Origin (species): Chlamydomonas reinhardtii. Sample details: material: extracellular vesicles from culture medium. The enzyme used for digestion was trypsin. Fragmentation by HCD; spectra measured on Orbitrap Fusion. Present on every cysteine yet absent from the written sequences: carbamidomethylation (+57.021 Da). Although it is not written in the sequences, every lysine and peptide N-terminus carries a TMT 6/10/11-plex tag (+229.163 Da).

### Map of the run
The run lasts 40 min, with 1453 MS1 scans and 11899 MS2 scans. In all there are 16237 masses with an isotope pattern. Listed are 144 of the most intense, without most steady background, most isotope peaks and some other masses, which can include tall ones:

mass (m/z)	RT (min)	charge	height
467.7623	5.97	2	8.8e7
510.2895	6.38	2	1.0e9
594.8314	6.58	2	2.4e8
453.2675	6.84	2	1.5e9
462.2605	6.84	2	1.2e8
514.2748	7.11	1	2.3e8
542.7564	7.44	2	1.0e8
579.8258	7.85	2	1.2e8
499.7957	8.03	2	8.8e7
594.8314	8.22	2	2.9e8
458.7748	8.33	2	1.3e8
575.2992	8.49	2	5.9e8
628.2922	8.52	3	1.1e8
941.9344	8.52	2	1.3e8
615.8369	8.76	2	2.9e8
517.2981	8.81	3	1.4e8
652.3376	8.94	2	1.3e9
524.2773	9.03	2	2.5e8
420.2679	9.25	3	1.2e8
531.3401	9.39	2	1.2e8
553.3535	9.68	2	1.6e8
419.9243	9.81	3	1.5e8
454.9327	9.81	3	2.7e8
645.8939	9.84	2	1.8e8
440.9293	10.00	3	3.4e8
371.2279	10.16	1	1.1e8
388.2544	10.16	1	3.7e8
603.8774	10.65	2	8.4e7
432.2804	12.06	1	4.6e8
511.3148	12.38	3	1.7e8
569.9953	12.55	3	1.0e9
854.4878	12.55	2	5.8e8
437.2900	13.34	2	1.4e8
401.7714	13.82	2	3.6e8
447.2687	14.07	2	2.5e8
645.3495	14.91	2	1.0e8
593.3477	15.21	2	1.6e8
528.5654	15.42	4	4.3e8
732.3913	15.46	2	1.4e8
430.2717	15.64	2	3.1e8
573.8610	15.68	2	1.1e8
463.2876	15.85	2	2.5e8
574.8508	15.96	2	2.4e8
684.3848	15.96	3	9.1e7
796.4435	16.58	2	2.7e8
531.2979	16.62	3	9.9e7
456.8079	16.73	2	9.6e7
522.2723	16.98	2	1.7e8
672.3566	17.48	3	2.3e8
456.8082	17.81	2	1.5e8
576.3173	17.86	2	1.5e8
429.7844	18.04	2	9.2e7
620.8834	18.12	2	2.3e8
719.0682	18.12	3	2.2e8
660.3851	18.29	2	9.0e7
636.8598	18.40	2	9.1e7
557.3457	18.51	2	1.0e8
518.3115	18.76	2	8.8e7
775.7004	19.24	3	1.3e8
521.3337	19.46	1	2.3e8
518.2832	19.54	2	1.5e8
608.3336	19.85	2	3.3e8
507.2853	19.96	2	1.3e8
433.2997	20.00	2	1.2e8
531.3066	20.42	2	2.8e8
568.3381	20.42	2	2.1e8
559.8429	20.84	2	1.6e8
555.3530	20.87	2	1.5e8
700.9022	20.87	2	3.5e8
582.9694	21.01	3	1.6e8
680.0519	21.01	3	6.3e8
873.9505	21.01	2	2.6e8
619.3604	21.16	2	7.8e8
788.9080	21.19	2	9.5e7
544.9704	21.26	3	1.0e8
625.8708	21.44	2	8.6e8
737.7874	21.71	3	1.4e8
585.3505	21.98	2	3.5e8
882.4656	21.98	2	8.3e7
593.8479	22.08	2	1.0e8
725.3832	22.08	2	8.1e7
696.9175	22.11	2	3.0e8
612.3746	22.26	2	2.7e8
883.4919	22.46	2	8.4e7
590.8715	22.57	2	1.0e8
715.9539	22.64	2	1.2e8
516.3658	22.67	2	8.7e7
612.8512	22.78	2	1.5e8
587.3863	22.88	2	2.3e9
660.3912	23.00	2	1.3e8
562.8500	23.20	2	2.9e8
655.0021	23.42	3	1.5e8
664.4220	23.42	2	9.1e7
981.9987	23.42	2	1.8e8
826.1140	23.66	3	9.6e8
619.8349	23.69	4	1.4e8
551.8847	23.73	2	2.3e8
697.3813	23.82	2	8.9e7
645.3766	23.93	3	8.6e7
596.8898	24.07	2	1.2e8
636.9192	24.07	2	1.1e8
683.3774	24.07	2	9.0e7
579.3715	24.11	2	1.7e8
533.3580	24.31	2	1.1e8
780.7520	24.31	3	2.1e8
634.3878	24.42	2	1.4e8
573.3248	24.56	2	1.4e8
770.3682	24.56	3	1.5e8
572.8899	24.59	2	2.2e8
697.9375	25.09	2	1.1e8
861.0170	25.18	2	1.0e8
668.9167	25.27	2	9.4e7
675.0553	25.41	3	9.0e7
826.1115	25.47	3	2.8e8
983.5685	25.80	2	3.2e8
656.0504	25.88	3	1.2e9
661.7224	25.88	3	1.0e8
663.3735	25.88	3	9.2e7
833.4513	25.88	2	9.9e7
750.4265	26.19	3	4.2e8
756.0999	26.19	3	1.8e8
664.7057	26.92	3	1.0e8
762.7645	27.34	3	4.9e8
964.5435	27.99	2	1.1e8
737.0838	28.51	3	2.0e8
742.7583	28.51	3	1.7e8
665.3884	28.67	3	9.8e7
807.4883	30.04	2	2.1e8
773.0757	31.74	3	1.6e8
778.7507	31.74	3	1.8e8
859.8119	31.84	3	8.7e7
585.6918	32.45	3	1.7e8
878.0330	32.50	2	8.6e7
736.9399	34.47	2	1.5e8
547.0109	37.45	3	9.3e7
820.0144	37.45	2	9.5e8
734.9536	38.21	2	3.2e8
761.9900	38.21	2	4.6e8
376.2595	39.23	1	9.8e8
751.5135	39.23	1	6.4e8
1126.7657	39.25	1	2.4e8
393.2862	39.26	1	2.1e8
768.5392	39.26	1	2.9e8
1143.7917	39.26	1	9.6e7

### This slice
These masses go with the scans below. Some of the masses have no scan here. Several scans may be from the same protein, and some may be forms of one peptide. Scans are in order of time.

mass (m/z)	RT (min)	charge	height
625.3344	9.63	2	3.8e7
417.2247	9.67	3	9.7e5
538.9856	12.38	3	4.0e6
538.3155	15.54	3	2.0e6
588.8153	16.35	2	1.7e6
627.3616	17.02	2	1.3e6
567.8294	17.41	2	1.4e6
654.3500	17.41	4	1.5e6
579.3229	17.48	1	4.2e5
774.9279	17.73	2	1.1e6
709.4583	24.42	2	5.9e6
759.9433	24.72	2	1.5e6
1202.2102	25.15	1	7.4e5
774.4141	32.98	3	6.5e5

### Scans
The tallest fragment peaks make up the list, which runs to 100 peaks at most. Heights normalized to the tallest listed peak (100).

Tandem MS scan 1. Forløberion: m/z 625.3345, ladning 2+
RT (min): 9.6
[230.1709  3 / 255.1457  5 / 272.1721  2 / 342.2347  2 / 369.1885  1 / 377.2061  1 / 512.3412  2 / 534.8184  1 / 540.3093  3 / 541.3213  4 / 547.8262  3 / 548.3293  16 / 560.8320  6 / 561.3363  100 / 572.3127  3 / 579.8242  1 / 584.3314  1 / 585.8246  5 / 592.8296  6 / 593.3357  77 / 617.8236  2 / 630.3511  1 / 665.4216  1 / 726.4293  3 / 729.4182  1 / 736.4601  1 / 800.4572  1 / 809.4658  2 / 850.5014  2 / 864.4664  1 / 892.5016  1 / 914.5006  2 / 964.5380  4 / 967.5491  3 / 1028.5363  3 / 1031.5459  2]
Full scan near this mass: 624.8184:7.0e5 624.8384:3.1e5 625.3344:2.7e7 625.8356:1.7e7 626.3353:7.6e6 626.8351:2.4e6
Rank 1: M[+15.9949]M[+15.9949]GIVANPR, very likely, 90%
Peak annotations: cleaved tag 230.17, y2-NH3 255.15, y2 272.17, y3-NH3 369.19, b1 377.21, precursor-CH4SO++ 593.34, b4-CH4SO 630.35, y7 726.43, b5-CH4SO 729.42, b6-CH4SO 800.46, y8-CH4SO 809.47, b6 864.47, b7-CH4SO 914.50

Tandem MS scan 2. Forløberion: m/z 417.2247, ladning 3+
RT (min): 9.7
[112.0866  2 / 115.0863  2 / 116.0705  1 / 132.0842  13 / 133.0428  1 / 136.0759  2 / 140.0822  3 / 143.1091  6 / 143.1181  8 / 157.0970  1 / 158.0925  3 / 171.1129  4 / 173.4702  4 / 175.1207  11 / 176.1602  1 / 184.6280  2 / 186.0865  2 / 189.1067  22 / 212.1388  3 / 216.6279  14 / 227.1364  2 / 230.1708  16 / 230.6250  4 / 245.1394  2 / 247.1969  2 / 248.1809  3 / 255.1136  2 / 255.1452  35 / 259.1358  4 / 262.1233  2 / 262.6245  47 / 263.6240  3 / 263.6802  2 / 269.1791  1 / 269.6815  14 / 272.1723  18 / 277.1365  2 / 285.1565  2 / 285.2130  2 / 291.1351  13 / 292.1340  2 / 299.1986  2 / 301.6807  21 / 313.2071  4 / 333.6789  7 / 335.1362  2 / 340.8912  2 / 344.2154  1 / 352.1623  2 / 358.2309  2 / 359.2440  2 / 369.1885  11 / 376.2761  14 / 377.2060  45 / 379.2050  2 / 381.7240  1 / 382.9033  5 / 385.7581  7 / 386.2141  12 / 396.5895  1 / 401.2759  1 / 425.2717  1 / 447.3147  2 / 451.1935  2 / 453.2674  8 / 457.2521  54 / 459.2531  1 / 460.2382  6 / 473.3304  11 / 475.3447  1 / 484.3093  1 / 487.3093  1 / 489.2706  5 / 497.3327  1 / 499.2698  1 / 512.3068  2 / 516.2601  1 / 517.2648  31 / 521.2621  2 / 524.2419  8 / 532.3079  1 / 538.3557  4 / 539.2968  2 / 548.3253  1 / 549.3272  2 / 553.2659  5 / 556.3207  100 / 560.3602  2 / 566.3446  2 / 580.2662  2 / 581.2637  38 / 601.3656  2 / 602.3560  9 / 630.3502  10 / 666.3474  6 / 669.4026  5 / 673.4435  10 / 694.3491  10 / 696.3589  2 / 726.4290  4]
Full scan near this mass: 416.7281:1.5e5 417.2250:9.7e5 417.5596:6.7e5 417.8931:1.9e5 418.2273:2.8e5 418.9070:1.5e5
The same neutral mass as scan 1, at another charge and at about the same time. Recurring here: that scan's b1, y2 and y7.
Rank 1: M[+15.9949]M[+15.9949]GIVANPR, near certain, 99%
Peak annotations: immonium R-NH3 112.09, int GI-CO 143.12, y1-NH3 158.09, int GI 171.11, y1 175.12, int AN 186.09, cleaved tag 230.17, y2-NH3 255.15, y2 272.17, int VAN 285.16, y3-NH3 369.19, b1 377.21, y3 386.21, y4 457.25, b3-CH4SO 517.26, b2 524.24, y5-NH3 539.30, a3 553.27, y5 556.32, b3 581.26, b4-CH4SO 630.35, y6 669.40, b4 694.35, y7 726.43

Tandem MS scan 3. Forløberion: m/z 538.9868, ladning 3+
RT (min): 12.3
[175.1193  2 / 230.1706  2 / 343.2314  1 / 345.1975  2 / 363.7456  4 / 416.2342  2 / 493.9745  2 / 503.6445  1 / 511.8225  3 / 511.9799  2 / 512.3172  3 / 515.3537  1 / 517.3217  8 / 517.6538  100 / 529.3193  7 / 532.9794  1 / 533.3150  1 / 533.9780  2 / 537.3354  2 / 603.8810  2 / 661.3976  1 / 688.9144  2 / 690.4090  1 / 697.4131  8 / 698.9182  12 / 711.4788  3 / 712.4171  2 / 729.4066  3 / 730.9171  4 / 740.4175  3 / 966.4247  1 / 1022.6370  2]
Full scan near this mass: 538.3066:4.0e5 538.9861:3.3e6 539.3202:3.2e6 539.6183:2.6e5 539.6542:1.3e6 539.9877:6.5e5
Rank 1: DALPNM[+15.9949]PVKR, very likely, 90%
Peak annotations: y1 175.12, cleaved tag 230.17, b1 345.20, b2 416.23, y2-NH3 515.35, precursor-CH4SO+++ 517.65, b3 529.32, precursor-H2O+++ 532.98, precursor-NH3+++ 533.32, y4-NH3 711.48, a5 712.42, b5 740.42, y7-CH4SO 1022.64

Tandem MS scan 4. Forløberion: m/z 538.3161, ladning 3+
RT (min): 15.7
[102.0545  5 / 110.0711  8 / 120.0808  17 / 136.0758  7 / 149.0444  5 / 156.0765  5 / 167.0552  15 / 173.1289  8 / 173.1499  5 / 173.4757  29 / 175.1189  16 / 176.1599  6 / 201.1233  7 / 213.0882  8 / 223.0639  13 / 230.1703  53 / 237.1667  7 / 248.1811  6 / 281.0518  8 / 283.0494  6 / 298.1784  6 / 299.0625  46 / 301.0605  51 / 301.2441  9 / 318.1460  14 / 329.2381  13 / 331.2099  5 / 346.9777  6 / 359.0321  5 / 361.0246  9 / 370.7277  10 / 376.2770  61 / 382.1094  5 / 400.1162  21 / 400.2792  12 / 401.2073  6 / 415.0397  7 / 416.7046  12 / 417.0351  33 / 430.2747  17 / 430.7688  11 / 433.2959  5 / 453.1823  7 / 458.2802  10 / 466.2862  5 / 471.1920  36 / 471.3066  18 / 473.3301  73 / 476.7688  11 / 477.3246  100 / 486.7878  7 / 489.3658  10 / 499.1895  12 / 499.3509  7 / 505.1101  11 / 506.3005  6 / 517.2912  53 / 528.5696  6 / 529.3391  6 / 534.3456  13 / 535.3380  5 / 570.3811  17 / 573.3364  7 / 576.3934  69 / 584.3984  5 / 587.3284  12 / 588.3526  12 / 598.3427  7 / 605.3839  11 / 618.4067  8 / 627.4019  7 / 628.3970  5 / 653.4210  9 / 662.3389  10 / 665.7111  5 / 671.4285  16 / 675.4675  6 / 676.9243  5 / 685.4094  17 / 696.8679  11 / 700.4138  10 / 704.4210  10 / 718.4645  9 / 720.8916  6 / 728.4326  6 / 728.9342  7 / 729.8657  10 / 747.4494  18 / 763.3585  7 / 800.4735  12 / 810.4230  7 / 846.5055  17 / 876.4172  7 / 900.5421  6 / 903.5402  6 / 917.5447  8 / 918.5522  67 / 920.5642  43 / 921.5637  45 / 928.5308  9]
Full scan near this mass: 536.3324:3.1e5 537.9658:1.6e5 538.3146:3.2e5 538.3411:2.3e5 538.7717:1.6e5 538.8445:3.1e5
Rank 1: VAAVTEQPDPK, near certain, 99%
Peak annotations: immonium E 102.05, cleaved tag 230.17, y2++ 237.17, a1 301.24, b1 329.24, y1 376.28, b2 400.28, b3 471.31, y2 473.33, b4 570.38, y3 588.35, b5-H2O 653.42, b5 671.43, y4 685.41, b6 800.47, b7 928.53

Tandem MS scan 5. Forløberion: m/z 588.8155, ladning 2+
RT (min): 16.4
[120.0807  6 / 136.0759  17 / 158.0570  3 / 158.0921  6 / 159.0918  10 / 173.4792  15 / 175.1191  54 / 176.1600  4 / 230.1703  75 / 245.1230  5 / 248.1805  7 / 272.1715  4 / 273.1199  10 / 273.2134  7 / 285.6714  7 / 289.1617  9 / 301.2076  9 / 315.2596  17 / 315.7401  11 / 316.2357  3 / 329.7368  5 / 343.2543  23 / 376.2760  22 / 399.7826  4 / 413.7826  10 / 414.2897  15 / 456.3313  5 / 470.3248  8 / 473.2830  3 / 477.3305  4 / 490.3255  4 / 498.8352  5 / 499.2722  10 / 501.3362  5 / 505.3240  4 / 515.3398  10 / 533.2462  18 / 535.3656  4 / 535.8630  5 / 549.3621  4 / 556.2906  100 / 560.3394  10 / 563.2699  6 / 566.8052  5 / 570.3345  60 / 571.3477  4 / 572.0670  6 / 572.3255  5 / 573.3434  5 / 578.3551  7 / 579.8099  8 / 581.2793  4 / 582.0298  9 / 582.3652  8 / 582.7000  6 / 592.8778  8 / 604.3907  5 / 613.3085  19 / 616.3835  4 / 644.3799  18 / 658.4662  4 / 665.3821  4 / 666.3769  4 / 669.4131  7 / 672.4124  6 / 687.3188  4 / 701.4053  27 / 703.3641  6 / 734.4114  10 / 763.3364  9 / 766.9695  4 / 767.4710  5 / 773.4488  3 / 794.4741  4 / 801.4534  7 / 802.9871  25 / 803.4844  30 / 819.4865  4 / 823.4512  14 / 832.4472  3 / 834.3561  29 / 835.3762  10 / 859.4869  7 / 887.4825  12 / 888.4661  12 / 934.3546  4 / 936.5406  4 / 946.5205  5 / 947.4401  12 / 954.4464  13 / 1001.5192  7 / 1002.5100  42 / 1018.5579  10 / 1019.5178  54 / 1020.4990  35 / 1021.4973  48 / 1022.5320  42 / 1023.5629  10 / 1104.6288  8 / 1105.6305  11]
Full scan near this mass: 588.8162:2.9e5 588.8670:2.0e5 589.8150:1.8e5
Rank 1: IATEGWDR, near certain, 99%
Peak annotations: y1-NH3 158.09, immonium W 159.09, y1 175.12, cleaved tag 230.17, y2-NH3 273.12, a1 315.26, b1 343.25, b2 414.29, b3 515.34, y4 533.25, precursor-H2O++ 579.81, a4 616.38, b4 644.38, b5 701.41, y6 763.34, a6 859.49, b6 887.48, b7 1002.51

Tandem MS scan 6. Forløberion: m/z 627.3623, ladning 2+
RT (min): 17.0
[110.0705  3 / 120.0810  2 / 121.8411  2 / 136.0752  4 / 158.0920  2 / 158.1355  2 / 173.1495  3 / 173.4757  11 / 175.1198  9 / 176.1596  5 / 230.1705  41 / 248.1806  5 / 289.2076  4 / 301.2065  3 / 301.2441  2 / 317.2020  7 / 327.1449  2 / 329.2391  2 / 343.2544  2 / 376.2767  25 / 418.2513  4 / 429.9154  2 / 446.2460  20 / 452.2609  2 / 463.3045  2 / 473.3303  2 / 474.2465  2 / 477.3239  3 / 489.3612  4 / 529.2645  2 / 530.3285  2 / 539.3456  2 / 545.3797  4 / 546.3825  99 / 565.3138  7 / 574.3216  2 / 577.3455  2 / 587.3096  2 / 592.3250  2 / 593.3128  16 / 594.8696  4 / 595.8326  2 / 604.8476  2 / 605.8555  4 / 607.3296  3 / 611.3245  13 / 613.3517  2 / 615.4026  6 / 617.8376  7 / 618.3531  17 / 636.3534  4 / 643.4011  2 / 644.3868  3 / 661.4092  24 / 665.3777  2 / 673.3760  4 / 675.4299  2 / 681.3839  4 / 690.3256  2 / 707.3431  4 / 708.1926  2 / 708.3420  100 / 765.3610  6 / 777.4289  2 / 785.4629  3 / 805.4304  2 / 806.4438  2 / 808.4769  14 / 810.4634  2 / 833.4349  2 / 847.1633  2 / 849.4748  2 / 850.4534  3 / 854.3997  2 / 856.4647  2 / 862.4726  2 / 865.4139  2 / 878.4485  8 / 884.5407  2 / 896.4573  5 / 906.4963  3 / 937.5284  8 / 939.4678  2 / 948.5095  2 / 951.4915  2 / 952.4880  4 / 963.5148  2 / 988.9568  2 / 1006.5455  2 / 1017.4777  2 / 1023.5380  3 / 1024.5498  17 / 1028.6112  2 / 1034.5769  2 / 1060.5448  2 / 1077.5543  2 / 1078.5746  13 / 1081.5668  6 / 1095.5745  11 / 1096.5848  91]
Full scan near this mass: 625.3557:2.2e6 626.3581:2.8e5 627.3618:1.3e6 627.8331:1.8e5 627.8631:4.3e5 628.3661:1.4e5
Rank 1: SEFN[+0.9840]GLK, near certain, 99%
Peak annotations: immonium F 120.08, cleaved tag 230.17, a1 289.21, b1 317.20, y1 376.28, a2 418.25, b2 446.25, y2 489.36, y3 546.38, a3 565.31, b3 593.31, precursor-H2O++ 618.35, y4-H2O 643.40, y4-NH3 644.39, y4 661.41, b4-H2O 690.33, b4 708.34, b5 765.36, y5 808.48, a6 850.45, b6 878.45, y6 937.53

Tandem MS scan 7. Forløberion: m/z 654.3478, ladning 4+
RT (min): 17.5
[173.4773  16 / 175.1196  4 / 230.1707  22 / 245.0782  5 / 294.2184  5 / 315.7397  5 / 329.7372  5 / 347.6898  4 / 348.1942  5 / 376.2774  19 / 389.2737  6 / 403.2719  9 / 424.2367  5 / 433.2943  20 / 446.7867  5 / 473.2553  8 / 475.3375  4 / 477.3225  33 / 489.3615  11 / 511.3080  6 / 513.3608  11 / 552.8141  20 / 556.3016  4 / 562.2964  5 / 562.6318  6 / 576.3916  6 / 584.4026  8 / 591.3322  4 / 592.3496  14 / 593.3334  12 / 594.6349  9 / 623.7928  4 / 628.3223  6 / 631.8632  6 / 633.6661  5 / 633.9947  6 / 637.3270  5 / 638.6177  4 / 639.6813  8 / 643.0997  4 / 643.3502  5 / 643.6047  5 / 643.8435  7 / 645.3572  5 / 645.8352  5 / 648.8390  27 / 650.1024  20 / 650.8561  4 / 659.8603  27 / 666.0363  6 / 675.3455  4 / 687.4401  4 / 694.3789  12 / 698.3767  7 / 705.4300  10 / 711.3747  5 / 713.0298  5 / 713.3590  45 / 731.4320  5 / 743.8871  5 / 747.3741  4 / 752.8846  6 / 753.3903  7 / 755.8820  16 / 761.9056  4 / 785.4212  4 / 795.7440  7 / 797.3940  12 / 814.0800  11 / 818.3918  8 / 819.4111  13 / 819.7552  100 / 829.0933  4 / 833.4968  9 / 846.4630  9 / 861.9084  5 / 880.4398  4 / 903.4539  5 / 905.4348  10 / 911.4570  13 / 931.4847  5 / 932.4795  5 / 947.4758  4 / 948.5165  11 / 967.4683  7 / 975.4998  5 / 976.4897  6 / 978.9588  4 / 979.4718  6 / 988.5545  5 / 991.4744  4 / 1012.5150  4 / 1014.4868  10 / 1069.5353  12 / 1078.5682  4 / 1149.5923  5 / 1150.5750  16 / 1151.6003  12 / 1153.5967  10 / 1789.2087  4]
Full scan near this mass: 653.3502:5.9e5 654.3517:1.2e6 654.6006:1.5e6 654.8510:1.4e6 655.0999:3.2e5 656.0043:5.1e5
Rank 1: KAFSECDVDRDGALDTK, near certain, 99%
Peak annotations: cleaved tag 230.17, b1++ 294.22, b2++ 329.74, y1 376.28, b3++ 403.27, b4++ 446.79, y2 477.32, b5++ 511.31, y8++ 552.81, b10+++ 556.30, b6++ 591.33, y3 592.35, b11+++ 594.63, b13+++ 637.33, b7++ 648.84, precursor-NH3++++ 650.10, y10-H2O++ 650.86, y10++ 659.86, b8++ 698.38, y4 705.43, b15+++ 713.36, b9-NH3++ 747.37, b9++ 755.88, y12++ 797.39, y6 833.50, y13++ 861.91, y14++ 905.43, b12-NH3++ 911.46, y7-NH3 931.48, y7 948.52, y15++ 978.96, y16++ 1014.49, b15++ 1069.54

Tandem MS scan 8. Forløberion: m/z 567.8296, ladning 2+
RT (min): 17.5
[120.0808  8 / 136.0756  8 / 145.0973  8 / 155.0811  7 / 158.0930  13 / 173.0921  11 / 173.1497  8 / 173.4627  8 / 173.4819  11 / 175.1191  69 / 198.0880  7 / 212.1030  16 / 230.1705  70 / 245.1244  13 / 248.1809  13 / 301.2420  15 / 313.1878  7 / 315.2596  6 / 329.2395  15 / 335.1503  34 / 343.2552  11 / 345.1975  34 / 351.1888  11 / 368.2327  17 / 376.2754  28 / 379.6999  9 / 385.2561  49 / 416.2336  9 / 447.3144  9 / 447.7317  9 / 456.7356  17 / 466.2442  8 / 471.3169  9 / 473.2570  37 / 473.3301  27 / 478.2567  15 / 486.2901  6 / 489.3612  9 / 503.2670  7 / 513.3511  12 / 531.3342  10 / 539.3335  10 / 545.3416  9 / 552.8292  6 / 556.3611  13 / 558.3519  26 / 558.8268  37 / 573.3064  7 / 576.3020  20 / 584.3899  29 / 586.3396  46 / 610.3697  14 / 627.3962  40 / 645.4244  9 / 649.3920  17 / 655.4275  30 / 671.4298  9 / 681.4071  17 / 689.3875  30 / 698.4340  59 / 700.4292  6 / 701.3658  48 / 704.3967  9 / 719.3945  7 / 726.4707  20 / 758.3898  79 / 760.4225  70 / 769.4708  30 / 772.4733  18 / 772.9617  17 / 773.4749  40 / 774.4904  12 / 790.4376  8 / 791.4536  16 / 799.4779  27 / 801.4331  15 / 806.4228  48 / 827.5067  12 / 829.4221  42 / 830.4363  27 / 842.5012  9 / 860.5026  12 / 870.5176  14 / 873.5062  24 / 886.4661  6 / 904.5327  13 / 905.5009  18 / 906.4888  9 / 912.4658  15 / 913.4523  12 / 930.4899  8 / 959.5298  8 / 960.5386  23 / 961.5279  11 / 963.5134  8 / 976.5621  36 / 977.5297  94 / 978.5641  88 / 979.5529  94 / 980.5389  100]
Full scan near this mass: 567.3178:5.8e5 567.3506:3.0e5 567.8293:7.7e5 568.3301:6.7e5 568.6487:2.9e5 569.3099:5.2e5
Rank 1: VSCLALSR, near certain, 99%
Peak annotations: y1-NH3 158.09, y1 175.12, cleaved tag 230.17, y2-NH3 245.12, a1 301.24, b1 329.24, y6-H2O++ 351.19, precursor-H2O++ 558.83, b3 576.30, b4 689.39, y6 719.39, b5 760.42, y7 806.42, b6 873.51, b7 960.54

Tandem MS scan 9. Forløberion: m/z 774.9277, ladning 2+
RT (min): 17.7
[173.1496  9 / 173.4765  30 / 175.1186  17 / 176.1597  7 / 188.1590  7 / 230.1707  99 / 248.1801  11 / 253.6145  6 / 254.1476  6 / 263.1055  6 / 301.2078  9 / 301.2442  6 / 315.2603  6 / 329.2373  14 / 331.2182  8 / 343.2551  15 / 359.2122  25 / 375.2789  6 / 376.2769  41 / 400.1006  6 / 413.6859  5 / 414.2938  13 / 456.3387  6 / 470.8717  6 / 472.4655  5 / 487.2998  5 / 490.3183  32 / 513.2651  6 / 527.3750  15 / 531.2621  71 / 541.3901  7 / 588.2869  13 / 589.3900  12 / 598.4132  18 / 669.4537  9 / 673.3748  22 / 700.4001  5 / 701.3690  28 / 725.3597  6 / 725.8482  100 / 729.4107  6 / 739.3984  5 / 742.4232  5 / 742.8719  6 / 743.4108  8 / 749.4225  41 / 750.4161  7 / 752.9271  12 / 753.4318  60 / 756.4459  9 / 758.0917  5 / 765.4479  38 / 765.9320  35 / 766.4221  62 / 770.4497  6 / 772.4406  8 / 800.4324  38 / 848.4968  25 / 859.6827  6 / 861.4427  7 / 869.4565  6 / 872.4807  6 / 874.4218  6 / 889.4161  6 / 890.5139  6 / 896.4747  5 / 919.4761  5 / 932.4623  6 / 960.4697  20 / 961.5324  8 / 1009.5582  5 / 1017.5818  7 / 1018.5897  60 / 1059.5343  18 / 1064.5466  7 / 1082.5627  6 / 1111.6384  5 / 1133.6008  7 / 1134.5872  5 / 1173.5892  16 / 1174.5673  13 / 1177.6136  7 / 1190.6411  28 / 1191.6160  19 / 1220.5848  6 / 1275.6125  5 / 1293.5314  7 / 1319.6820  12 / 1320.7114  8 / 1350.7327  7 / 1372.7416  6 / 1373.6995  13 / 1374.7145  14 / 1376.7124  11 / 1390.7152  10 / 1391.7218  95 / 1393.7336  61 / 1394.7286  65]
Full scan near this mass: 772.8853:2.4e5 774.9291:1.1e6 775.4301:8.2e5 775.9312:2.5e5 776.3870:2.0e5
Rank 1: EGDGLVCVNK, near certain, 99%
Peak annotations: cleaved tag 230.17, a1 331.22, b1 359.21, y1 376.28, y2 490.32, b3 531.26, b4 588.29, y3 589.39, a5 673.37, b5 701.37, y4 749.42, precursor-H2O++ 765.93, precursor-NH3++ 766.42, a6 772.44, b6 800.43, y5 848.50, b7 960.47, y7 1018.59, b8 1059.53, y8 1133.60, b9 1173.59, y9 1190.64

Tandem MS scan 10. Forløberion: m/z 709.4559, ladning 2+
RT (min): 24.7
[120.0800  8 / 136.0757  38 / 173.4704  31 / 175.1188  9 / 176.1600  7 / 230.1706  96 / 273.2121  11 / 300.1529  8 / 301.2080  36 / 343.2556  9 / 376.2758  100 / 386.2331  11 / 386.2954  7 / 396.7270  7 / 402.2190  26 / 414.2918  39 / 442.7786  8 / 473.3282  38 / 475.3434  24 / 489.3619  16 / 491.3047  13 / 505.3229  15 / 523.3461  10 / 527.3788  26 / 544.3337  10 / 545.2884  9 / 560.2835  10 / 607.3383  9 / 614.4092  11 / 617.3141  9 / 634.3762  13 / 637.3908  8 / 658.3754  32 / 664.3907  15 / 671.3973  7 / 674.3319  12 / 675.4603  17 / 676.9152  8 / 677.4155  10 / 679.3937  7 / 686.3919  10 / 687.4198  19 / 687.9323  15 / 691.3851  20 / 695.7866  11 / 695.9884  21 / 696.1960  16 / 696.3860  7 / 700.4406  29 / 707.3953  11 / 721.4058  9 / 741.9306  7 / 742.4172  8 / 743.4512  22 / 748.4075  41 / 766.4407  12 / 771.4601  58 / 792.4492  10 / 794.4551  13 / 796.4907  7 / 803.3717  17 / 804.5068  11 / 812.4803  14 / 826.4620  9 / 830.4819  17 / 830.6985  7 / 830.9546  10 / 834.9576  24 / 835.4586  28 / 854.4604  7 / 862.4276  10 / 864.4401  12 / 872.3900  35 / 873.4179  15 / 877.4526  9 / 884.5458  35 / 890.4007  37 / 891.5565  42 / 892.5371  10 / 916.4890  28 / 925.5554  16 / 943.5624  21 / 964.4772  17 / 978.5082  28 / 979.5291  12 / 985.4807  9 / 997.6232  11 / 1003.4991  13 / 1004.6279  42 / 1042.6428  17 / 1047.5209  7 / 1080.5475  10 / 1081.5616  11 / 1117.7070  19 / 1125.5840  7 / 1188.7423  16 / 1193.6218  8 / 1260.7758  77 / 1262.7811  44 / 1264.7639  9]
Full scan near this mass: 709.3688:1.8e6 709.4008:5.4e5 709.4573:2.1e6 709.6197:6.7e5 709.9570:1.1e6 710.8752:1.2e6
Rank 1: AIISESIVK, near certain, 99%
Peak annotations: cleaved tag 230.17, a1 273.21, b1 301.21, y1 376.28, a2 386.30, b2 414.29, y2 475.34, b3 527.38, b4 614.41, y4 675.46, b5 743.45, y5 804.51, b6-H2O 812.48, b6 830.48, b7-H2O 925.56, b7 943.56, y7 1004.63, b8 1042.64, y8 1117.71

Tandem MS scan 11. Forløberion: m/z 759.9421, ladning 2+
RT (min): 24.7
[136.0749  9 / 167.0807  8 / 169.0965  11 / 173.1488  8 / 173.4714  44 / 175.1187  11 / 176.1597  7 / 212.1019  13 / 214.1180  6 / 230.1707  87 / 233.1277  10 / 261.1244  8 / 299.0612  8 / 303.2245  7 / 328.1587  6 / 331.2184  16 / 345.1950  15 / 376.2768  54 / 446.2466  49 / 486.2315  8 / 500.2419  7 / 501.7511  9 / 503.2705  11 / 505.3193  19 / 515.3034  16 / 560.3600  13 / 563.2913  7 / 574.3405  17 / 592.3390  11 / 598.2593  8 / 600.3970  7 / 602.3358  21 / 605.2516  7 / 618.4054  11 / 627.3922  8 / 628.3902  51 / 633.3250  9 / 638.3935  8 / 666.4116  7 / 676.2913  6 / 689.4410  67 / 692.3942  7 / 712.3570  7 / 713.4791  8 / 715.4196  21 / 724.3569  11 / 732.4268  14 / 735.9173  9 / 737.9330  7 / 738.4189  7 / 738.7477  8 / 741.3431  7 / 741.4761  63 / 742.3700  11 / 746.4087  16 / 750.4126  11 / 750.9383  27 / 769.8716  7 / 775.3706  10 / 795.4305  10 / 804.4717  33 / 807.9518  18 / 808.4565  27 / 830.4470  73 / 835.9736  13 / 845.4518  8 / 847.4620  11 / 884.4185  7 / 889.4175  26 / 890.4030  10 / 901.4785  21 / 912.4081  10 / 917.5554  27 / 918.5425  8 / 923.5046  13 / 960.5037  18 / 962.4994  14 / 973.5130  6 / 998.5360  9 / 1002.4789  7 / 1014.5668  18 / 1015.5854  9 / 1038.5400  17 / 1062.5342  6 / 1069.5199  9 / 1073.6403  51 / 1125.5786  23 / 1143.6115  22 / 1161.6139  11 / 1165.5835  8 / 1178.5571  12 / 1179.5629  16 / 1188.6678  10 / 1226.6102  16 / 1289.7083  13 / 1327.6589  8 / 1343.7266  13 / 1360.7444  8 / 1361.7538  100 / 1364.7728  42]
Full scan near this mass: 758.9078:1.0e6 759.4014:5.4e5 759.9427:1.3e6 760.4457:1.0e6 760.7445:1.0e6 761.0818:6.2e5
Rank 1: TDGVIDALEK, near certain, 99%
Peak annotations: cleaved tag 230.17, a1 303.22, b1 331.22, y1 376.28, b2 446.25, b3 503.27, y2 505.32, a4 574.34, y3-H2O 600.40, b4 602.34, y3 618.41, y4 689.44, b5 715.42, precursor-H2O++ 750.94, y5 804.47, b6 830.45, b7 901.48, y6 917.56, b8 1014.57, y8 1073.64, b9 1143.61, y9 1188.67

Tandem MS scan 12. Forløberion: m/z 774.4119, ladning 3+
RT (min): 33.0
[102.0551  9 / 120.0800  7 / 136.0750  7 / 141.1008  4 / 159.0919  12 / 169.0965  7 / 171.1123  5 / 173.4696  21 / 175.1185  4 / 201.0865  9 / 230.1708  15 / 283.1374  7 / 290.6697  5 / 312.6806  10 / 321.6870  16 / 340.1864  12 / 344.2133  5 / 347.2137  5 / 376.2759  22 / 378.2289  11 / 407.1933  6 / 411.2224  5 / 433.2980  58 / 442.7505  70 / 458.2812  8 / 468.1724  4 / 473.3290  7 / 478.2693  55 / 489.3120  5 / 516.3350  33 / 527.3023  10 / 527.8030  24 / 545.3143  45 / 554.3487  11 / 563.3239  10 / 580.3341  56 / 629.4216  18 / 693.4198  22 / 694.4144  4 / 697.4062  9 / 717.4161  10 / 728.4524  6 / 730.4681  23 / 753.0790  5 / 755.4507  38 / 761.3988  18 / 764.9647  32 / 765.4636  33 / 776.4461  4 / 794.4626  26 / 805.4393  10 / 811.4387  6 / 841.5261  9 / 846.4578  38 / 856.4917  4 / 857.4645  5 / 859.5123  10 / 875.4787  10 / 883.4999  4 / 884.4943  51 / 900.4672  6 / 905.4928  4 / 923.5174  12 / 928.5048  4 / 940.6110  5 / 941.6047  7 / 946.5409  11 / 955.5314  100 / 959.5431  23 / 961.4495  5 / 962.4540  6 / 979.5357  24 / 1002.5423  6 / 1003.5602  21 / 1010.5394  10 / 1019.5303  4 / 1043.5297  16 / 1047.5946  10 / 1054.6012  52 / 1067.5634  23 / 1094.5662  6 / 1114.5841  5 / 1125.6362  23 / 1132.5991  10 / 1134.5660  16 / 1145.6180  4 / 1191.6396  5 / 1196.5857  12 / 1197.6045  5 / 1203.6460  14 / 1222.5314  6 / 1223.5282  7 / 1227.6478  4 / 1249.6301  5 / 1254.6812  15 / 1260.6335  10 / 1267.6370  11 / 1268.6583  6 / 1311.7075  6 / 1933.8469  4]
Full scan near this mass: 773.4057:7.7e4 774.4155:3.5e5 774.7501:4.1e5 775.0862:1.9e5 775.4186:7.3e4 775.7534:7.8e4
Rank 1: DLSPLEAVAEGSETIM[+15.9949]GK, very likely, 90%
Peak annotations: immonium E 102.06, int AV 171.11, int EA 201.09, cleaved tag 230.17, y3++ 290.67, int PLE 340.19, y4++ 347.21, y1 376.28, int PLEA 411.22, y2 433.30, b2 458.28, y3-CH4SO 516.34, b3-H2O 527.30, b3 545.31, y3 580.33, y4-CH4SO 629.42, y4 693.42, y5-CH4SO 730.47, precursor-CH4SO+++ 753.08, b5 755.45, y5 794.46, y6-CH4SO 859.51, b6 884.49, y6-H2O 905.49, y6 923.52, y7-CH4SO 946.54, b7 955.53, y8-CH4SO 1003.56, y7 1010.54, b8 1054.60, y8 1067.56, b9 1125.64, y9-CH4SO 1132.60, y10-CH4SO 1203.65, y10-H2O 1249.63, b10 1254.68, y10 1267.64, b11 1311.71

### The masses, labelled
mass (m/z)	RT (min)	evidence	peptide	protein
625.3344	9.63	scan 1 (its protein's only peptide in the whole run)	M[+15.9949]M[+15.9949]GIVANPR	RPS18 (rests on one peptide)
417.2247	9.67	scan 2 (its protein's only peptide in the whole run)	M[+15.9949]M[+15.9949]GIVANPR	RPS18 (rests on one peptide)
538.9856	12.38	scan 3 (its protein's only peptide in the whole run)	DALPNM[+15.9949]PVKR	rpl14 (rests on one peptide)
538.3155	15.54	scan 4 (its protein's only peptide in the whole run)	VAAVTEQPDPK	Purple acid phosphatase (A0A2K3D861) (rests on one peptide)
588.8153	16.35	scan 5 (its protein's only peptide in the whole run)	IATEGWDR	Uncharacterized protein (A0A2K3DV67) (rests on one peptide)
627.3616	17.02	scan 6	SEFN[+0.9840]GLK	Uncharacterized protein (A0A2K3DZH1)
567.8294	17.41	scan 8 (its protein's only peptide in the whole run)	VSCLALSR	CFAP52 (rests on one peptide)
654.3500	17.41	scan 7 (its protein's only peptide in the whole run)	KAFSECDVDRDGALDTK	EF-hand domain-containing protein (A8I3M2) (rests on one peptide)
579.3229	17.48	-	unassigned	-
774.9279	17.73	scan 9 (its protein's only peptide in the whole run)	EGDGLVCVNK	Fungal lipase-type domain-containing protein (A0A2K3D8M6) (rests on one peptide)
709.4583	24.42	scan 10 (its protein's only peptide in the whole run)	AIISESIVK	Uncharacterized protein (A8JCE9) (rests on one peptide)
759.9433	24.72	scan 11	TDGVIDALEK	Uncharacterized protein (A0A2K3DZH1)
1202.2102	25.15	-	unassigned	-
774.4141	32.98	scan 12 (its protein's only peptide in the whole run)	DLSPLEAVAEGSETIM[+15.9949]GK	Ysc84 actin-binding domain-containing protein (A8IYW5) (rests on one peptide)

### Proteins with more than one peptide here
- Scans 6 and 11: 2 peptides of Uncharacterized protein (CHLRE_03g199950v5, A0A2K3DZH1). These scans cover residues 68-74 and 154-163 of its 667 residues.